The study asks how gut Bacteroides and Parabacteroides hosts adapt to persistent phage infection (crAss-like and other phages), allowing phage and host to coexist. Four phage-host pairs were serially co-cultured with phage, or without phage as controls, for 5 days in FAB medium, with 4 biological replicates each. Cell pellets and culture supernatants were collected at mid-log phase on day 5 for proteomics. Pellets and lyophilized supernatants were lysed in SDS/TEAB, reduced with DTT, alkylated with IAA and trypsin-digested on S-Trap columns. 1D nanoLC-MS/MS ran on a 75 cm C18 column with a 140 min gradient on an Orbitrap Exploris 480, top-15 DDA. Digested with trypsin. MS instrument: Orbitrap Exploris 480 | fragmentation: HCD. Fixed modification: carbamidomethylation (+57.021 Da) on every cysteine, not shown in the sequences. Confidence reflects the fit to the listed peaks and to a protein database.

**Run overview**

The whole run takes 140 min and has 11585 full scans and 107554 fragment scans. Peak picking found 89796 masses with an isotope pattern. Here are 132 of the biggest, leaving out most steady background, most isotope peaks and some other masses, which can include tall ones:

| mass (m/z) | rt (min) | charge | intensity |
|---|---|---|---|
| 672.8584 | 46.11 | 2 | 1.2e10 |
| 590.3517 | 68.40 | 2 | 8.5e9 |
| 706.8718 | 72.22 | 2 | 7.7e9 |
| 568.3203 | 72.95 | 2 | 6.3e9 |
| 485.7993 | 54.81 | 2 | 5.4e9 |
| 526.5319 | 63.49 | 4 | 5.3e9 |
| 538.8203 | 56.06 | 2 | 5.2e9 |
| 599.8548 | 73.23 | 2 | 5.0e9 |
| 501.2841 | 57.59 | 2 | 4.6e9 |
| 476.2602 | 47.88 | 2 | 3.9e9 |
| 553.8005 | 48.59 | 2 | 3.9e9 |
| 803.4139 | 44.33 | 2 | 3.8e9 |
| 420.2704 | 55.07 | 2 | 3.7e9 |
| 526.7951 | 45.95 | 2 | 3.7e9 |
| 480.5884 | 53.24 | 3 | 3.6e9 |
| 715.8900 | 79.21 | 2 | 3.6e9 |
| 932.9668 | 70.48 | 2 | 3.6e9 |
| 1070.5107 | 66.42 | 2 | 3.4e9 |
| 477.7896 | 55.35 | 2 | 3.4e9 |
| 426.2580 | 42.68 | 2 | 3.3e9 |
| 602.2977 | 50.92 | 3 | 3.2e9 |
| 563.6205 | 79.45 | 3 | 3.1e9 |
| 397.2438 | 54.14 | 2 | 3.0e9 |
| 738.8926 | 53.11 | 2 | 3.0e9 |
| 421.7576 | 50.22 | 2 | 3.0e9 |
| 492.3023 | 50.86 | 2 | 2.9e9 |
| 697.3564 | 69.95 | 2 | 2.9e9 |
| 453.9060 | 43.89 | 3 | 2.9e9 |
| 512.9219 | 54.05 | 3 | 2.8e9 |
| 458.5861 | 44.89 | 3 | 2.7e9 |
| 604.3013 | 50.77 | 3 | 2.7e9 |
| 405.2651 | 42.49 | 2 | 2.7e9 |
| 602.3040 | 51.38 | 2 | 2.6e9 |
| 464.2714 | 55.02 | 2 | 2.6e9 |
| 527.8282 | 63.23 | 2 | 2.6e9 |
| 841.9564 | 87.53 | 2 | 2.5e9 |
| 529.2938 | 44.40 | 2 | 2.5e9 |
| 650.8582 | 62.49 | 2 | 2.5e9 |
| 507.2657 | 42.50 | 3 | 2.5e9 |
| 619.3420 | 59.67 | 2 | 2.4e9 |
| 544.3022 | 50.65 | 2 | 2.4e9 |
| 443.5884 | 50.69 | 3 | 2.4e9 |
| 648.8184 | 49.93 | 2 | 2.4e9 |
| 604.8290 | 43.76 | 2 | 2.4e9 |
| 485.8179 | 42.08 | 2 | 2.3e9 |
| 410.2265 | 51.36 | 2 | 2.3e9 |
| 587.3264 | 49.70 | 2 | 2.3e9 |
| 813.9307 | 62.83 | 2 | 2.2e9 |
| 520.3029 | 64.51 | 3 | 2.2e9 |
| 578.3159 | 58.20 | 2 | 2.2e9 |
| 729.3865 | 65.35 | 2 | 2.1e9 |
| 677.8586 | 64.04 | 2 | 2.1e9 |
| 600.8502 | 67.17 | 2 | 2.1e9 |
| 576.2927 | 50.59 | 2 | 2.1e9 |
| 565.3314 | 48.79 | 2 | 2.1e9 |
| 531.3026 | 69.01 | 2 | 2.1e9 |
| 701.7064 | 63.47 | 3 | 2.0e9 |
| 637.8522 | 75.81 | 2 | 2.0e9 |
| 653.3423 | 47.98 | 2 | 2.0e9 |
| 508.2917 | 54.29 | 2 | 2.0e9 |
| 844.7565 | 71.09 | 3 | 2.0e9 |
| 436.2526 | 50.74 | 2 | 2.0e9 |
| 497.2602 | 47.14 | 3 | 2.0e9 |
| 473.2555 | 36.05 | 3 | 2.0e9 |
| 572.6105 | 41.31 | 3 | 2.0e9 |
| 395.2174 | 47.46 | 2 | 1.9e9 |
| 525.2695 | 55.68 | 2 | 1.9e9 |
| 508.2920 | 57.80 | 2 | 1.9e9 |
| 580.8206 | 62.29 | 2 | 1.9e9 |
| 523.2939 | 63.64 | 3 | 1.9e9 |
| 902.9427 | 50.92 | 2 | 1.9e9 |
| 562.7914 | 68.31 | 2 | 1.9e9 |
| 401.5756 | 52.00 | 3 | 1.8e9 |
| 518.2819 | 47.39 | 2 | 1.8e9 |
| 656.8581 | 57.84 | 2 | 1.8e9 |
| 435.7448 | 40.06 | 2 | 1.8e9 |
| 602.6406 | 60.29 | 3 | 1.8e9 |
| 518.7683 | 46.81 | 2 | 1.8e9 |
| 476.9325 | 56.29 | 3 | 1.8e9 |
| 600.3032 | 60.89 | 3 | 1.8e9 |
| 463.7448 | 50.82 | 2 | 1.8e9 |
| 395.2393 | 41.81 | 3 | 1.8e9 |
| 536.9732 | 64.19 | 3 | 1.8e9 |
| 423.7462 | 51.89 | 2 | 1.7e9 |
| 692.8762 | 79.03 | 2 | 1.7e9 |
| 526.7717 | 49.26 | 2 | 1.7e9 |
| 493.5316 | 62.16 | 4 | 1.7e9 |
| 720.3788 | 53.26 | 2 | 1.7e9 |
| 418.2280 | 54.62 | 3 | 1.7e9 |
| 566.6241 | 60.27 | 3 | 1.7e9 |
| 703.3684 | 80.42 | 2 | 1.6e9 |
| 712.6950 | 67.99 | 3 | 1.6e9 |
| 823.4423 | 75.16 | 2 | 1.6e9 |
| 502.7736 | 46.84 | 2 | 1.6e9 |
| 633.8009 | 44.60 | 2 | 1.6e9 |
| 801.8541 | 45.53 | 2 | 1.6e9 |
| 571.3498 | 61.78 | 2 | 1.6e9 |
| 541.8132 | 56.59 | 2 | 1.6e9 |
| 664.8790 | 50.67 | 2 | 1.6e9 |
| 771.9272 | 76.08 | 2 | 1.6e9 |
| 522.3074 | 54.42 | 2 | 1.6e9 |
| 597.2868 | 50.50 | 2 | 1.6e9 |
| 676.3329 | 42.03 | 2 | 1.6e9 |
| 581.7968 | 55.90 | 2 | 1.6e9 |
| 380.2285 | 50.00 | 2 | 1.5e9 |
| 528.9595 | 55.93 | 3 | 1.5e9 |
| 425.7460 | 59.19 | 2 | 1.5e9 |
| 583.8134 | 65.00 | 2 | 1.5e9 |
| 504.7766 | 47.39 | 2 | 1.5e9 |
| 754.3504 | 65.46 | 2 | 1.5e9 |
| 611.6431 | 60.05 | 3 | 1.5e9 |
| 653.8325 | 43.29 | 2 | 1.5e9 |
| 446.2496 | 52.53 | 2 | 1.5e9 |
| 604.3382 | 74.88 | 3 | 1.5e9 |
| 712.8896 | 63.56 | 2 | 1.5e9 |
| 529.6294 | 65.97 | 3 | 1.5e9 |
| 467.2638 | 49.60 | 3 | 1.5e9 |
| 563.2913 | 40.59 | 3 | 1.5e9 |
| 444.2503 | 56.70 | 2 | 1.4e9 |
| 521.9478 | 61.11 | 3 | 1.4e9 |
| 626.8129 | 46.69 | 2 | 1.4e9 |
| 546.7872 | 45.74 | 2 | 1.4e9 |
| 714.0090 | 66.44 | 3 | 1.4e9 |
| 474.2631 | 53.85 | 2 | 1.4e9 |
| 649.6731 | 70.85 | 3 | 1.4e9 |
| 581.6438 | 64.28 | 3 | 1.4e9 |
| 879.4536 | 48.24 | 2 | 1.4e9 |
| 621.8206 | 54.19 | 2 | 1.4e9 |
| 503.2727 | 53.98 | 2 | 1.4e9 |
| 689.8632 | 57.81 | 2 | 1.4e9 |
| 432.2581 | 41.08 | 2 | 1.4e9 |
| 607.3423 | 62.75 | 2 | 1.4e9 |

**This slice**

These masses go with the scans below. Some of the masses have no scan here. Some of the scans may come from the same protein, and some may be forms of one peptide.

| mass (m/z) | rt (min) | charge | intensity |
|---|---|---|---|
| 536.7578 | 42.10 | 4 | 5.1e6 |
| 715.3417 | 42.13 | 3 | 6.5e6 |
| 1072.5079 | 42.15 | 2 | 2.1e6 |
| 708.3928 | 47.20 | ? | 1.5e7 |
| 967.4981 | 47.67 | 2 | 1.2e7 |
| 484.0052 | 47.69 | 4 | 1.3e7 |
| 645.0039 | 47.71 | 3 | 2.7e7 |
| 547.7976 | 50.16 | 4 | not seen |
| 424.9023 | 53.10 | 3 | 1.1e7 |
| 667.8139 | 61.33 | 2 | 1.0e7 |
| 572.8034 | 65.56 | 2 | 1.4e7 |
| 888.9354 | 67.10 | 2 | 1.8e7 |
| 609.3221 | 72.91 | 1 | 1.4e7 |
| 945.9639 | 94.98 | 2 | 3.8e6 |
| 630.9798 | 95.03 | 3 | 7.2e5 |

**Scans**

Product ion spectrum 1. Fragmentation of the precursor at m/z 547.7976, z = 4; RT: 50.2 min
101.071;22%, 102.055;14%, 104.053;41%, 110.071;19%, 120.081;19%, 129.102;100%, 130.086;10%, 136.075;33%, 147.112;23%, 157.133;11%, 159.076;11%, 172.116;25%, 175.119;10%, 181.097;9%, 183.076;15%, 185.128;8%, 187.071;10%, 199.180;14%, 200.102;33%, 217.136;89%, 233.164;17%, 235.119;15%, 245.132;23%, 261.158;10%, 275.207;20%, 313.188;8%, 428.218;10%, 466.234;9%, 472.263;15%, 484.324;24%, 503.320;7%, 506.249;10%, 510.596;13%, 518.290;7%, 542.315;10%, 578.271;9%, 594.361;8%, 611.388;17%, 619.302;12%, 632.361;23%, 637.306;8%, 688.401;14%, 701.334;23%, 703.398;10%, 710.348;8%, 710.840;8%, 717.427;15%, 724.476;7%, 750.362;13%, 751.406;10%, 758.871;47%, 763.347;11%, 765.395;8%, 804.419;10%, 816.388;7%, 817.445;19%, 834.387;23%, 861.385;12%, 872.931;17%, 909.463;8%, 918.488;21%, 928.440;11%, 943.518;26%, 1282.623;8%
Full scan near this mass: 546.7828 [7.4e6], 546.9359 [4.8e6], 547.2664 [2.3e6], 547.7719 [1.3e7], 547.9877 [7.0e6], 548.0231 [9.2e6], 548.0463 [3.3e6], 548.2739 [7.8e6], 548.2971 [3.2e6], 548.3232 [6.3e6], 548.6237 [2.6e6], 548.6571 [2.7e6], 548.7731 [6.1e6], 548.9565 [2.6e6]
Peak assignments: y1+ = 175.119; y6+ = 717.427; y8+ = 943.518; y8++ = 472.263; a2+ = 199.180; Q immonium = 101.071; E immonium = 102.055; H immonium = 110.071
Top hit: LLHVEHVTSTQPESDIKVR
Probability correct: 60%
From: 9-O-acetylesterase (DWZ32_09890, A0AB37MEN0, Bacteroides intestinalis), if the peptide is right
Apparently also in the isolation window: MLAQLDPHSTYNNAEEVKK, 4+, precursor 547.77. Ions: y1+ = 147.112; b2+ = 245.132; y2+ = 275.207; y4+ = 503.320; y5+ = 632.361; y6+ = 703.398; y7+ = 817.445; y11+ = 1282.623

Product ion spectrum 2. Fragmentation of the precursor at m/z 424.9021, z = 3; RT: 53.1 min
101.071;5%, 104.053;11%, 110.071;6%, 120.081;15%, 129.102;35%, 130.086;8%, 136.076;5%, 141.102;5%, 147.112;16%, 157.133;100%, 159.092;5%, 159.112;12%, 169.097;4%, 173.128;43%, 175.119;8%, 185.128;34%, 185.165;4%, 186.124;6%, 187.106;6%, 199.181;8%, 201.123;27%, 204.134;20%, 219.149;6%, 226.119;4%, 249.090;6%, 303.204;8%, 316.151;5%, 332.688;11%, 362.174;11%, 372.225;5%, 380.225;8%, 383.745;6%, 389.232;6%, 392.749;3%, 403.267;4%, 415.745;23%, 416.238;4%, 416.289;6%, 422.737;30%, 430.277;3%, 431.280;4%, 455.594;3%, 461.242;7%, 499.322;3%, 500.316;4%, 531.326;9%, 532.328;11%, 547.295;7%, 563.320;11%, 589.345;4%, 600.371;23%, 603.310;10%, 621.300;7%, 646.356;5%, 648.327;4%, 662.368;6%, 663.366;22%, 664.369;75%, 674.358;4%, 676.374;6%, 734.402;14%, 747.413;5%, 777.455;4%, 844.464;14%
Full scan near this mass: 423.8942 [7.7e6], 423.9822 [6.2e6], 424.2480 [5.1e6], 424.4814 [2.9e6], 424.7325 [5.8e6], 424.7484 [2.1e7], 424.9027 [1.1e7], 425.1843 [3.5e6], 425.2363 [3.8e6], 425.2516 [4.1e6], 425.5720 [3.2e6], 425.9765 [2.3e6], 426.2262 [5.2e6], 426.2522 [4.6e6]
Peak assignments: y1+ = 147.112; y4+ = 403.267; y5+ = 589.345; y6+ = 676.374; y7+ = 747.413; y8+ = 844.464; y8++ = 422.737; b2+ = 201.123; b3+ = 316.151; y1-H2O+ = 129.102; y1-NH3+ = 130.086; a2+ = 173.128; W immonium = 159.092
Top hit: TVDIPASWAGKK
Probability correct: 95%
From: 9-O-acetylesterase (DWZ32_09890, A0AB37MEN0, Bacteroides intestinalis)
Apparently also in the isolation window: ALTM(+15.99)LVGK, 2+, precursor 424.75. Ions: b2+ = 185.128; y2+ = 204.134; y3+ = 303.204; y4+ = 416.289; y5+ = 563.320; y6+ = 664.369; y7+ = 777.455

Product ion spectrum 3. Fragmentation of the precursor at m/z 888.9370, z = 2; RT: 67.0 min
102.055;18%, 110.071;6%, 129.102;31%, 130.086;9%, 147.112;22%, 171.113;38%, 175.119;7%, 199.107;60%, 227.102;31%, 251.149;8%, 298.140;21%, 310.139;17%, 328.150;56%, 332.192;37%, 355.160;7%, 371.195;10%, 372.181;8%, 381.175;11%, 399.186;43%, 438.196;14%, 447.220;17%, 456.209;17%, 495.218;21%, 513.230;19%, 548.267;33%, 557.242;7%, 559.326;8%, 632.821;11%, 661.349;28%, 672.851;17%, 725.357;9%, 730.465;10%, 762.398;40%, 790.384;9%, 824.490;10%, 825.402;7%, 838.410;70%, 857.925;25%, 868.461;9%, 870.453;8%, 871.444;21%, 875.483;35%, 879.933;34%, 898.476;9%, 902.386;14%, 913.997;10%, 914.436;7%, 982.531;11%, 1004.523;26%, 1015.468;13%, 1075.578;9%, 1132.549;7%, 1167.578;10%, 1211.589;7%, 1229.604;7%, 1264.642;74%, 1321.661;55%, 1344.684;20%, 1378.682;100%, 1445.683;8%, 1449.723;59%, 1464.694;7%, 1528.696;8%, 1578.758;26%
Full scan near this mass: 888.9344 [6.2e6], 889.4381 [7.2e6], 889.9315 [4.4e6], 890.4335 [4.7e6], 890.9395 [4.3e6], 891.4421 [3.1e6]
Peak assignments: y1+ = 147.112; y3+ = 332.192; y4+ = 447.220; y5+ = 548.267; y6+ = 661.349; y7+ = 762.398; y8+ = 875.483; y9+ = 1004.523; y10+ = 1167.578; y11+ = 1264.642; y11++ = 632.821; y12+ = 1321.661; y13+ = 1378.682; y14+ = 1449.723; y14++ = 725.357; y15+ = 1578.758; y16++ = 838.410; b2+ = 199.107; b3+ = 328.150; b4+ = 399.186; b5+ = 456.209; b6+ = 513.230; b9+ = 902.386; b10+ = 1015.468; b12+ = 1229.604; b14+ = 1445.683; y1-H2O+ = 129.102; y1-NH3+ = 130.086; b3-H2O+ = 310.139; b4-H2O+ = 381.175; b5-H2O+ = 438.196; b6-H2O+ = 495.218; b12-H2O+ = 1211.589; a2+ = 171.113; a4+ = 371.195; precursor-H2O++ = 879.933; int PE = 227.102; int PEA = 298.140; int PEAG = 355.160; E immonium = 102.055
Top hit: TPEAGGPYELTLTDGQK
Probability correct: 99%
From: 9-O-acetylesterase (DWZ32_09890, A0AB37MEN0, Bacteroides intestinalis)

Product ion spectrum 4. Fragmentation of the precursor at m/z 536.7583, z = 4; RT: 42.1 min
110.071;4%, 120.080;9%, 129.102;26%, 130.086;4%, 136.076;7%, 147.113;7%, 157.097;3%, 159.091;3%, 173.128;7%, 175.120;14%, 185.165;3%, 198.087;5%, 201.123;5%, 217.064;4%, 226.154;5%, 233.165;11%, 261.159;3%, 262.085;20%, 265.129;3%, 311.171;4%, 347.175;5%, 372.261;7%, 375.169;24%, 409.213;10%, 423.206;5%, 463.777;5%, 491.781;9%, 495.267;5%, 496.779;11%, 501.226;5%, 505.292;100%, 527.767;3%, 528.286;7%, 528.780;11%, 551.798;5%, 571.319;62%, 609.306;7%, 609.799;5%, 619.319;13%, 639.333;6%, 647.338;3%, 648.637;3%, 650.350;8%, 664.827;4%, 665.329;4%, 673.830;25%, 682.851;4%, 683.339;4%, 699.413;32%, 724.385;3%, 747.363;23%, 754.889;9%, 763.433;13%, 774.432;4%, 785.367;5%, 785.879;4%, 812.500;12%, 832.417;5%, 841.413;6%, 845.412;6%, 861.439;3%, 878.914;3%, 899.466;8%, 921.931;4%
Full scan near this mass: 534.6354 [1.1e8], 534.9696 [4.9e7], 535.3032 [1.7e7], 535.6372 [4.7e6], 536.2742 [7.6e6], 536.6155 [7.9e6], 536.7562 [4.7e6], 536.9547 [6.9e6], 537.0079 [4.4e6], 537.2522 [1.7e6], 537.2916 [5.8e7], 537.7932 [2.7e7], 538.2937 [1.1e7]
Peak assignments: y1+ = 147.113; y6+ = 647.338; y14++ = 785.367; y16++ = 921.931; y17+++ = 648.637; b2+ = 201.123; y1-H2O+ = 129.102; y1-NH3+ = 130.086; a2+ = 173.128; Y immonium = 136.076; W immonium = 159.091
Top hit: VTTSWDGKTYETQADKEGK
Probability correct: 90%
From: 9-O-acetylesterase (DWZ32_09890, A0AB37MEN0, Bacteroides intestinalis)
Apparently also in the isolation window: M(+15.99)NIKPLADR, 2+, precursor 537.29. Ions: y1+ = 175.120; b2+ = 262.085; b3+ = 375.169; y5+ = 571.319; y6+ = 699.413; y7+ = 812.500; b8+ = 899.466

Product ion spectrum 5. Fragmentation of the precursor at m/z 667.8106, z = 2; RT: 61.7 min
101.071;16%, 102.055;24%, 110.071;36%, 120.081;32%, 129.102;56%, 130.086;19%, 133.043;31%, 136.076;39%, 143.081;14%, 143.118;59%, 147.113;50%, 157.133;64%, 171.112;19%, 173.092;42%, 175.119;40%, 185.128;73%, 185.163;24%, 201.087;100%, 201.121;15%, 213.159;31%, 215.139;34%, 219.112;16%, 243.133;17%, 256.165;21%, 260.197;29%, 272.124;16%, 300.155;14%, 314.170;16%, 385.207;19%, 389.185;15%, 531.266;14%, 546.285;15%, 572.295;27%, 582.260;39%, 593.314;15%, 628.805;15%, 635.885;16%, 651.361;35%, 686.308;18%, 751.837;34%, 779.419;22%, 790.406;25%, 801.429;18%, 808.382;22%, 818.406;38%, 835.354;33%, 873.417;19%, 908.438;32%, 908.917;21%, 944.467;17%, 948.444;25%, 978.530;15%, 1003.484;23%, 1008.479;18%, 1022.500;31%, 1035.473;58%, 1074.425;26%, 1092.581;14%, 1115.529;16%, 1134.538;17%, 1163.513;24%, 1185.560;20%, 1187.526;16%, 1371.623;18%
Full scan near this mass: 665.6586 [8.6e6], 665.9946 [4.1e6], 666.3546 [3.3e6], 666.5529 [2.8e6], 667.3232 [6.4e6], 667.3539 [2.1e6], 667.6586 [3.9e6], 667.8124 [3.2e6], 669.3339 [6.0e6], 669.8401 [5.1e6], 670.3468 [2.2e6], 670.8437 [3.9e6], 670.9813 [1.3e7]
Peak assignments: y1+ = 147.113; y7+ = 835.354; y8+ = 948.444; y9+ = 1035.473; y10+ = 1134.538; b2+ = 201.087; b3+ = 300.155; y1-H2O+ = 129.102; y1-NH3+ = 130.086; y2-NH3+ = 201.121; a2+ = 173.092; E immonium = 102.055
Top hit: AEVSLDDSNWAK
Probability correct: 90%
From: 9-O-acetylesterase (DWZ32_09890, A0AB37MEN0, Bacteroides intestinalis)
Apparently also in the isolation window: LAAEIMDAYNEQGGAYKR, 3+, precursor 667.32. Ions: y1+ = 175.119; b2+ = 185.128; b3+ = 256.165; b4+ = 385.207; y6+ = 651.361; y7+ = 779.419; y9+ = 1022.500; y10+ = 1185.560; y12+ = 1371.623

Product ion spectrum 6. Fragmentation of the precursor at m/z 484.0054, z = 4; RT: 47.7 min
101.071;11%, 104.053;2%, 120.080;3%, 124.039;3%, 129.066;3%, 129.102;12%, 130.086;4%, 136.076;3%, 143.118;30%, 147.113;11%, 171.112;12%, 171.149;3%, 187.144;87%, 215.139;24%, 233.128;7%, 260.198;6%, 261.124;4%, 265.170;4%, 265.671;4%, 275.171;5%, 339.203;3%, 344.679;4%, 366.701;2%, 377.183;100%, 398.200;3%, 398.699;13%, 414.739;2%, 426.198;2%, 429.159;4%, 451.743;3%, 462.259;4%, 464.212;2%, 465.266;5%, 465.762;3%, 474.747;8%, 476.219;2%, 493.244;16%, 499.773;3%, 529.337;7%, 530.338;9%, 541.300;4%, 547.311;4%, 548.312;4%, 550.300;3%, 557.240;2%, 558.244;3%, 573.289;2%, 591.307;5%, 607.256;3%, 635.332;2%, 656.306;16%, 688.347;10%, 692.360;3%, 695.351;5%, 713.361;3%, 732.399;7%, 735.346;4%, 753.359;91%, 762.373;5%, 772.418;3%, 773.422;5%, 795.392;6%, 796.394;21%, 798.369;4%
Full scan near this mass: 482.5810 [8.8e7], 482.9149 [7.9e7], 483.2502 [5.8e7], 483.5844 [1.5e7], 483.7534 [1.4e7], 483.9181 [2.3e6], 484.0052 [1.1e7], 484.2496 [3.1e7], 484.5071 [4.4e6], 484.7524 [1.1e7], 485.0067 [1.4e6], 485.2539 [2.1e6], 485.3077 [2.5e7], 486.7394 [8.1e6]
Peak assignments: y1+ = 147.113; y2+ = 260.198; y4+ = 462.259; y5+ = 591.307; y6+ = 688.347; y6++ = 344.679; b7++ = 414.739; b8++ = 465.266; y1-H2O+ = 129.102; y1-NH3+ = 130.086; y5-H2O+ = 573.289; b9-H2O++ = 499.773; b10-H2O++ = 550.300; Q immonium = 101.071
Top hit: LLHVEHVTSTQPESDIK
Probability correct: 90%
From: 9-O-acetylesterase (DWZ32_09890, A0AB37MEN0, Bacteroides intestinalis)

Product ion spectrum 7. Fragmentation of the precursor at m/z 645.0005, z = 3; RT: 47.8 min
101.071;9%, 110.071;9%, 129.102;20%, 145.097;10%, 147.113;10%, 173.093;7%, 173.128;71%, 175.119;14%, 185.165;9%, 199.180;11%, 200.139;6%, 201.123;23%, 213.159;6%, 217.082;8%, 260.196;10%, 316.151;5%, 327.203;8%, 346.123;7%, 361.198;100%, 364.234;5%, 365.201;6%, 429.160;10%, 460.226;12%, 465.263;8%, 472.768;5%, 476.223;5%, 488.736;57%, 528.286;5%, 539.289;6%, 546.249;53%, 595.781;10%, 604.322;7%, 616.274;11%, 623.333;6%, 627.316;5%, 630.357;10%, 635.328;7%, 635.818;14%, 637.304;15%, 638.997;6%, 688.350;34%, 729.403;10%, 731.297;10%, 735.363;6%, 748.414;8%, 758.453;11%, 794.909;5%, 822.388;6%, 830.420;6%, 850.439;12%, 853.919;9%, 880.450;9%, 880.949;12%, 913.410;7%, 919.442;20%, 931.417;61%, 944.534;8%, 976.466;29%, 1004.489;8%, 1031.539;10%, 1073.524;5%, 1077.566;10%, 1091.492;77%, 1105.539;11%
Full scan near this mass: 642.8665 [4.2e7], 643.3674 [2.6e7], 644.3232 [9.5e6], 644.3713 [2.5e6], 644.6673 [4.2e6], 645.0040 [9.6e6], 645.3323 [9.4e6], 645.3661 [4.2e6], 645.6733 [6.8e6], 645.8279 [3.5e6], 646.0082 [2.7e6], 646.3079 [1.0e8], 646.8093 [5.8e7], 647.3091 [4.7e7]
The same neutral mass as scan 6, in a different charge state and at about the same time. The peaks in common include scan 6's b8++, y1+, y2+ and y6+.
Peak assignments: y1+ = 147.113; y2+ = 260.196; y6+ = 688.350; y9+ = 1004.489; y10+ = 1105.539; y15++ = 853.919; b3+ = 364.234; b6+ = 729.403; b6++ = 365.201; b8++ = 465.263; b11++ = 623.333; y1-H2O+ = 129.102; a2+ = 199.180; precursor-H2O+++ = 638.997; Q immonium = 101.071; H immonium = 110.071
Top hit: LLHVEHVTSTQPESDIK
Probability correct: 90%
From: 9-O-acetylesterase (DWZ32_09890, A0AB37MEN0, Bacteroides intestinalis)

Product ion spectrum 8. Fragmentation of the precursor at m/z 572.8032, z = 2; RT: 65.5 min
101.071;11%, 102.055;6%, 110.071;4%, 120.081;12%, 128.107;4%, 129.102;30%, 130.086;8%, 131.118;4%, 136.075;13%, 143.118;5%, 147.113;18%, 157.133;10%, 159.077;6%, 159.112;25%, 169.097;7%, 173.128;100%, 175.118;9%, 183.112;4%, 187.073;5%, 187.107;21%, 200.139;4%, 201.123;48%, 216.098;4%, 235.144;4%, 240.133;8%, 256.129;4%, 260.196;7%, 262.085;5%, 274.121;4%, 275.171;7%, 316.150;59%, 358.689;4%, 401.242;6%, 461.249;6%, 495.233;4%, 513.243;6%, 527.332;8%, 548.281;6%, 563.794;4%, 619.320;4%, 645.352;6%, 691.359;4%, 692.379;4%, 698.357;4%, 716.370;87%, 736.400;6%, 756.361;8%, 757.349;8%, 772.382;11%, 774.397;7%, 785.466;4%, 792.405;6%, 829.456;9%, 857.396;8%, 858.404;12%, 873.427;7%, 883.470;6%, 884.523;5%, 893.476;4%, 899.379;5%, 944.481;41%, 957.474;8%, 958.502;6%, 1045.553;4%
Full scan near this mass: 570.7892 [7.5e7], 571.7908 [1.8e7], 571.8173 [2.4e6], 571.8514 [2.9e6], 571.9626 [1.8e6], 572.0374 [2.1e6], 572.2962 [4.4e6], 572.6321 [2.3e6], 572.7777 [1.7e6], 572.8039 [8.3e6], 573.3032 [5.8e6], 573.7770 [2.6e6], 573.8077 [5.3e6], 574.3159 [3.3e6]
Relative to scan 2, the neutral mass is about 128.09 Da lighter. The peaks in common include scan 2's b2+, b3+ and y1+. Shifted by that mass: scan 2's y4+ to 275.171 (y3+ here), y5+ to 461.249 (y4+ here), y6+ to 548.281 (y5+ here), y7+ to 619.320 (y6+ here), y8+ to 716.370 (y7+ here).
Peak assignments: y1+ = 147.113; y3+ = 275.171; y4+ = 461.249; y5+ = 548.281; y6+ = 619.320; y7+ = 716.370; y7++ = 358.689; y8+ = 829.456; y9+ = 944.481; b2+ = 201.123; b3+ = 316.150; y1-H2O+ = 129.102; y1-NH3+ = 130.086; y2-NH3+ = 187.107; y7-H2O+ = 698.357; b2-H2O+ = 183.112; a2+ = 173.128; precursor-H2O++ = 563.794; int AS = 159.077; int PA = 169.097; int PAS = 256.129; int PASWA = 513.243
Top hit: TVDIPASWAGK
Probability correct: 99%
From: 9-O-acetylesterase (DWZ32_09890, A0AB37MEN0, Bacteroides intestinalis)

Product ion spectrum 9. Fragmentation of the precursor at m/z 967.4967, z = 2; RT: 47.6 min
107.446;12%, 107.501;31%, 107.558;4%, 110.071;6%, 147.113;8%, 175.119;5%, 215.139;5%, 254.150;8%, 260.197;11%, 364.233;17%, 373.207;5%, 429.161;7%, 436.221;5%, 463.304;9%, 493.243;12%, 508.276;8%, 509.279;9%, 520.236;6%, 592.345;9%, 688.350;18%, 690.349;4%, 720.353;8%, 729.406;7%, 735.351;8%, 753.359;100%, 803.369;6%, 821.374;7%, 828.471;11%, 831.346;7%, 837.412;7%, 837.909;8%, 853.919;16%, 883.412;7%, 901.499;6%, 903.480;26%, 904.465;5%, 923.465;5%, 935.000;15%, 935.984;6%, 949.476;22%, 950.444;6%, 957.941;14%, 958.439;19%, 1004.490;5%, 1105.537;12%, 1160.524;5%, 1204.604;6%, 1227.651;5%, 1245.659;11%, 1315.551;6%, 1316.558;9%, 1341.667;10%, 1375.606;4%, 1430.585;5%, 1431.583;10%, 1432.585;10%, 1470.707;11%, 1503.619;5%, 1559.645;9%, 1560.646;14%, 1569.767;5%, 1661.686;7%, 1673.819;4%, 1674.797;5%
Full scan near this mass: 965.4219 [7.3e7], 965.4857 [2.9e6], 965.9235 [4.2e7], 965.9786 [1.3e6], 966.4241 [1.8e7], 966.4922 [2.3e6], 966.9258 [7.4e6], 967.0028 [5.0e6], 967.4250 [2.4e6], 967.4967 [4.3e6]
Peak assignments: y1+ = 147.113; y2+ = 260.197; y6+ = 688.350; y9+ = 1004.490; y10+ = 1105.537; y11+ = 1204.604; y12+ = 1341.667; y13+ = 1470.707; y14+ = 1569.767; y15++ = 853.919; b3+ = 364.233; b4+ = 463.304; b5+ = 592.345; b6+ = 729.406; b7+ = 828.471; b11+ = 1245.659; b15+ = 1673.819; b15++ = 837.412; b11-H2O+ = 1227.651; int PESD = 429.161; H immonium = 110.071; b15++ 13C = 837.909
Top hit: LLHVEHVTSTQPESDIK as its M+1 isotope
Probability correct: 90%
From: 9-O-acetylesterase (DWZ32_09890, A0AB37MEN0, Bacteroides intestinalis)

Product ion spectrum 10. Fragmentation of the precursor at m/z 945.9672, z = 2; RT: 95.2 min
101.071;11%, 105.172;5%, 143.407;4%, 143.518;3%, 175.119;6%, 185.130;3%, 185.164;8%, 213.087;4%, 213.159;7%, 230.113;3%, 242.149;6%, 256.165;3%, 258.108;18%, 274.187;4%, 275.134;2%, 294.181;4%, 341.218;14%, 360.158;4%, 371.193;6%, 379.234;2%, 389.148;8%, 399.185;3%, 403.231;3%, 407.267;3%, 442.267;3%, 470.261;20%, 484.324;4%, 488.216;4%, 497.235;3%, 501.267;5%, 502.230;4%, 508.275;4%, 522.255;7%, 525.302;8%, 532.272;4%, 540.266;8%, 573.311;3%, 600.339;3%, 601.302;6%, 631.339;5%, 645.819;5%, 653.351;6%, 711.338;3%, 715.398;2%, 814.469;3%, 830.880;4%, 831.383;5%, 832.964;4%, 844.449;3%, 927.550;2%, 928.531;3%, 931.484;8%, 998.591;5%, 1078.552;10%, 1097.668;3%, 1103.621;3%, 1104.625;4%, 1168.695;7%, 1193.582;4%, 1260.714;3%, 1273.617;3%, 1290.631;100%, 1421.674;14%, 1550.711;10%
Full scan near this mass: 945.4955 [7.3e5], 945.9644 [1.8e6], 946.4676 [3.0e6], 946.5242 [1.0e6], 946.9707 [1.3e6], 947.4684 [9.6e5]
Peak assignments: y1+ = 175.119; y2+ = 274.187; y3+ = 403.231; y4+ = 532.272; y5+ = 631.339; y7+ = 844.449; y8+ = 931.484; y9+ = 1078.552; y10+ = 1193.582; y11+ = 1290.631; y11++ = 645.819; y12+ = 1421.674; y12++ = 711.338; y13+ = 1550.711; b2+ = 213.159; b3+ = 341.218; b4+ = 470.261; b5+ = 601.302; y14-H2O++ = 830.880; y14-NH3++ = 831.383; a2+ = 185.164; a4+ = 442.267; int PD = 213.087; int QE-CO = 230.113; int LQ = 242.149; int QE = 258.108; int PDF = 360.158; int LQE = 371.193; int QEM = 389.148; int LQEM = 502.230; Q immonium = 101.071
Top hit: VLQEMPDFSNVVEEVR
Probability correct: 99%
From: 9-O-acetylesterase (DWZ32_09890, A0AB37MEN0, Bacteroides intestinalis)
Apparently also in the isolation window: INPADNVAVAIVTLPAGEK, 2+, precursor 946.53. Ions: y5+ = 501.267; y7+ = 715.398; y8+ = 814.469; y9+ = 927.550; y10+ = 998.591; y12+ = 1168.695

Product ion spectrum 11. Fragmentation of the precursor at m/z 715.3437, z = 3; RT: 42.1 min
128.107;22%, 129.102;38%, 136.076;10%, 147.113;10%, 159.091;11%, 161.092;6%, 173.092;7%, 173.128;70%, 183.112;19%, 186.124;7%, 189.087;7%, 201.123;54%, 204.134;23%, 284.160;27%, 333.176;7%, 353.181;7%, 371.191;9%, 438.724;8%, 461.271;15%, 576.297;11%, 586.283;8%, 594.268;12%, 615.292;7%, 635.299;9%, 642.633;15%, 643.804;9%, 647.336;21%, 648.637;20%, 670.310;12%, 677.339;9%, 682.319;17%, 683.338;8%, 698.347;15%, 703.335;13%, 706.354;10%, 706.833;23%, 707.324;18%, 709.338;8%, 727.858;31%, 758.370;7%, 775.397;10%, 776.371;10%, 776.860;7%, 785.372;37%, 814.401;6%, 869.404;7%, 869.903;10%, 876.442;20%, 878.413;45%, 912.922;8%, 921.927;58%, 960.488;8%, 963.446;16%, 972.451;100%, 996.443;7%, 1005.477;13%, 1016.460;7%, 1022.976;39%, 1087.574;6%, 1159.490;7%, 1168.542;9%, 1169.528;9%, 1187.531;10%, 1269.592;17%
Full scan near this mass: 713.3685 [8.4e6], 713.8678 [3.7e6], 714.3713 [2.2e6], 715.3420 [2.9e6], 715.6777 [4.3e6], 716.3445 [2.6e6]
Same neutral mass as scan 4, in a different charge state and at about the same time. Recurring here: scan 4's b2+, y1+, y6+, y14++, y16++ and y17+++.
Peak assignments: y1+ = 147.113; y2+ = 204.134; y3+ = 333.176; y4+ = 461.271; y5+ = 576.297; y6+ = 647.336; y7+ = 775.397; y8+ = 876.442; y8++ = 438.724; y9+ = 1005.477; y10+ = 1168.542; y11+ = 1269.592; y11++ = 635.299; y13++ = 727.858; y14++ = 785.372; y15++ = 878.413; y16++ = 921.927; y17++ = 972.451; y17+++ = 648.637; y18++ = 1022.976; y18+++ = 682.319; b2+ = 201.123; y1-H2O+ = 129.102; y2-H2O+ = 186.124; y7-NH3+ = 758.370; y14-H2O++ = 776.371; y14-NH3++ = 776.860; y15-H2O++ = 869.404; y15-NH3++ = 869.903; y16-H2O++ = 912.922; y17-H2O++ = 963.446; b2-H2O+ = 183.112; b3-H2O+ = 284.160; b4-H2O+ = 371.191; a2+ = 173.128; precursor-H2O+++ = 709.338; int TS-CO = 161.092; int TS = 189.087; Y immonium = 136.076; W immonium = 159.091
Top hit: VTTSWDGKTYETQADKEGK
Probability correct: 99%
From: 9-O-acetylesterase (DWZ32_09890, A0AB37MEN0, Bacteroides intestinalis)

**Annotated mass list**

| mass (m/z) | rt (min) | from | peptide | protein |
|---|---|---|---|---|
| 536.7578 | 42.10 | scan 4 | VTTSWDGKTYETQADKEGK | 9-O-acetylesterase (A0AB37MEN0) |
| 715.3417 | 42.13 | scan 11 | VTTSWDGKTYETQADKEGK | 9-O-acetylesterase (A0AB37MEN0) |
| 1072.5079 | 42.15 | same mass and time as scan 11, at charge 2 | VTTSWDGKTYETQADKEGK | 9-O-acetylesterase (A0AB37MEN0) |
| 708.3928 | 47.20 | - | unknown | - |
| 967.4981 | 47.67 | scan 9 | LLHVEHVTSTQPESDIK as its M+1 isotope | 9-O-acetylesterase (A0AB37MEN0) |
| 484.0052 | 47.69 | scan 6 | LLHVEHVTSTQPESDIK | 9-O-acetylesterase (A0AB37MEN0) |
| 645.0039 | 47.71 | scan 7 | LLHVEHVTSTQPESDIK | 9-O-acetylesterase (A0AB37MEN0) |
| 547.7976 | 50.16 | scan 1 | LLHVEHVTSTQPESDIKVR (uncertain) | 9-O-acetylesterase (A0AB37MEN0), if the peptide is right |
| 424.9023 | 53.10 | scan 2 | TVDIPASWAGKK | 9-O-acetylesterase (A0AB37MEN0) |
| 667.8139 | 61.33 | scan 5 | AEVSLDDSNWAK | 9-O-acetylesterase (A0AB37MEN0) |
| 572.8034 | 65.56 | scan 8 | TVDIPASWAGK | 9-O-acetylesterase (A0AB37MEN0) |
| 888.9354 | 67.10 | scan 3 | TPEAGGPYELTLTDGQK | 9-O-acetylesterase (A0AB37MEN0) |
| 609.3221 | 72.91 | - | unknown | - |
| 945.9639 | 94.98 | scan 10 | VLQEMPDFSNVVEEVR | 9-O-acetylesterase (A0AB37MEN0) |
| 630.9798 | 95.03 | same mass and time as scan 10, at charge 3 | VLQEMPDFSNVVEEVR | 9-O-acetylesterase (A0AB37MEN0) |

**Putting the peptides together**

- Scans 2, 3, 4, 5, 6, 7, 8, 9, 10 and 11: 7 peptides of 9-O-acetylesterase (DWZ32_09890, A0AB37MEN0, Bacteroides intestinalis). These scans cover residues 54-72, 79-95, 142-158, 214-229, 264-275 and 299-310 of its 652 residues. Scan 1 may belong here too.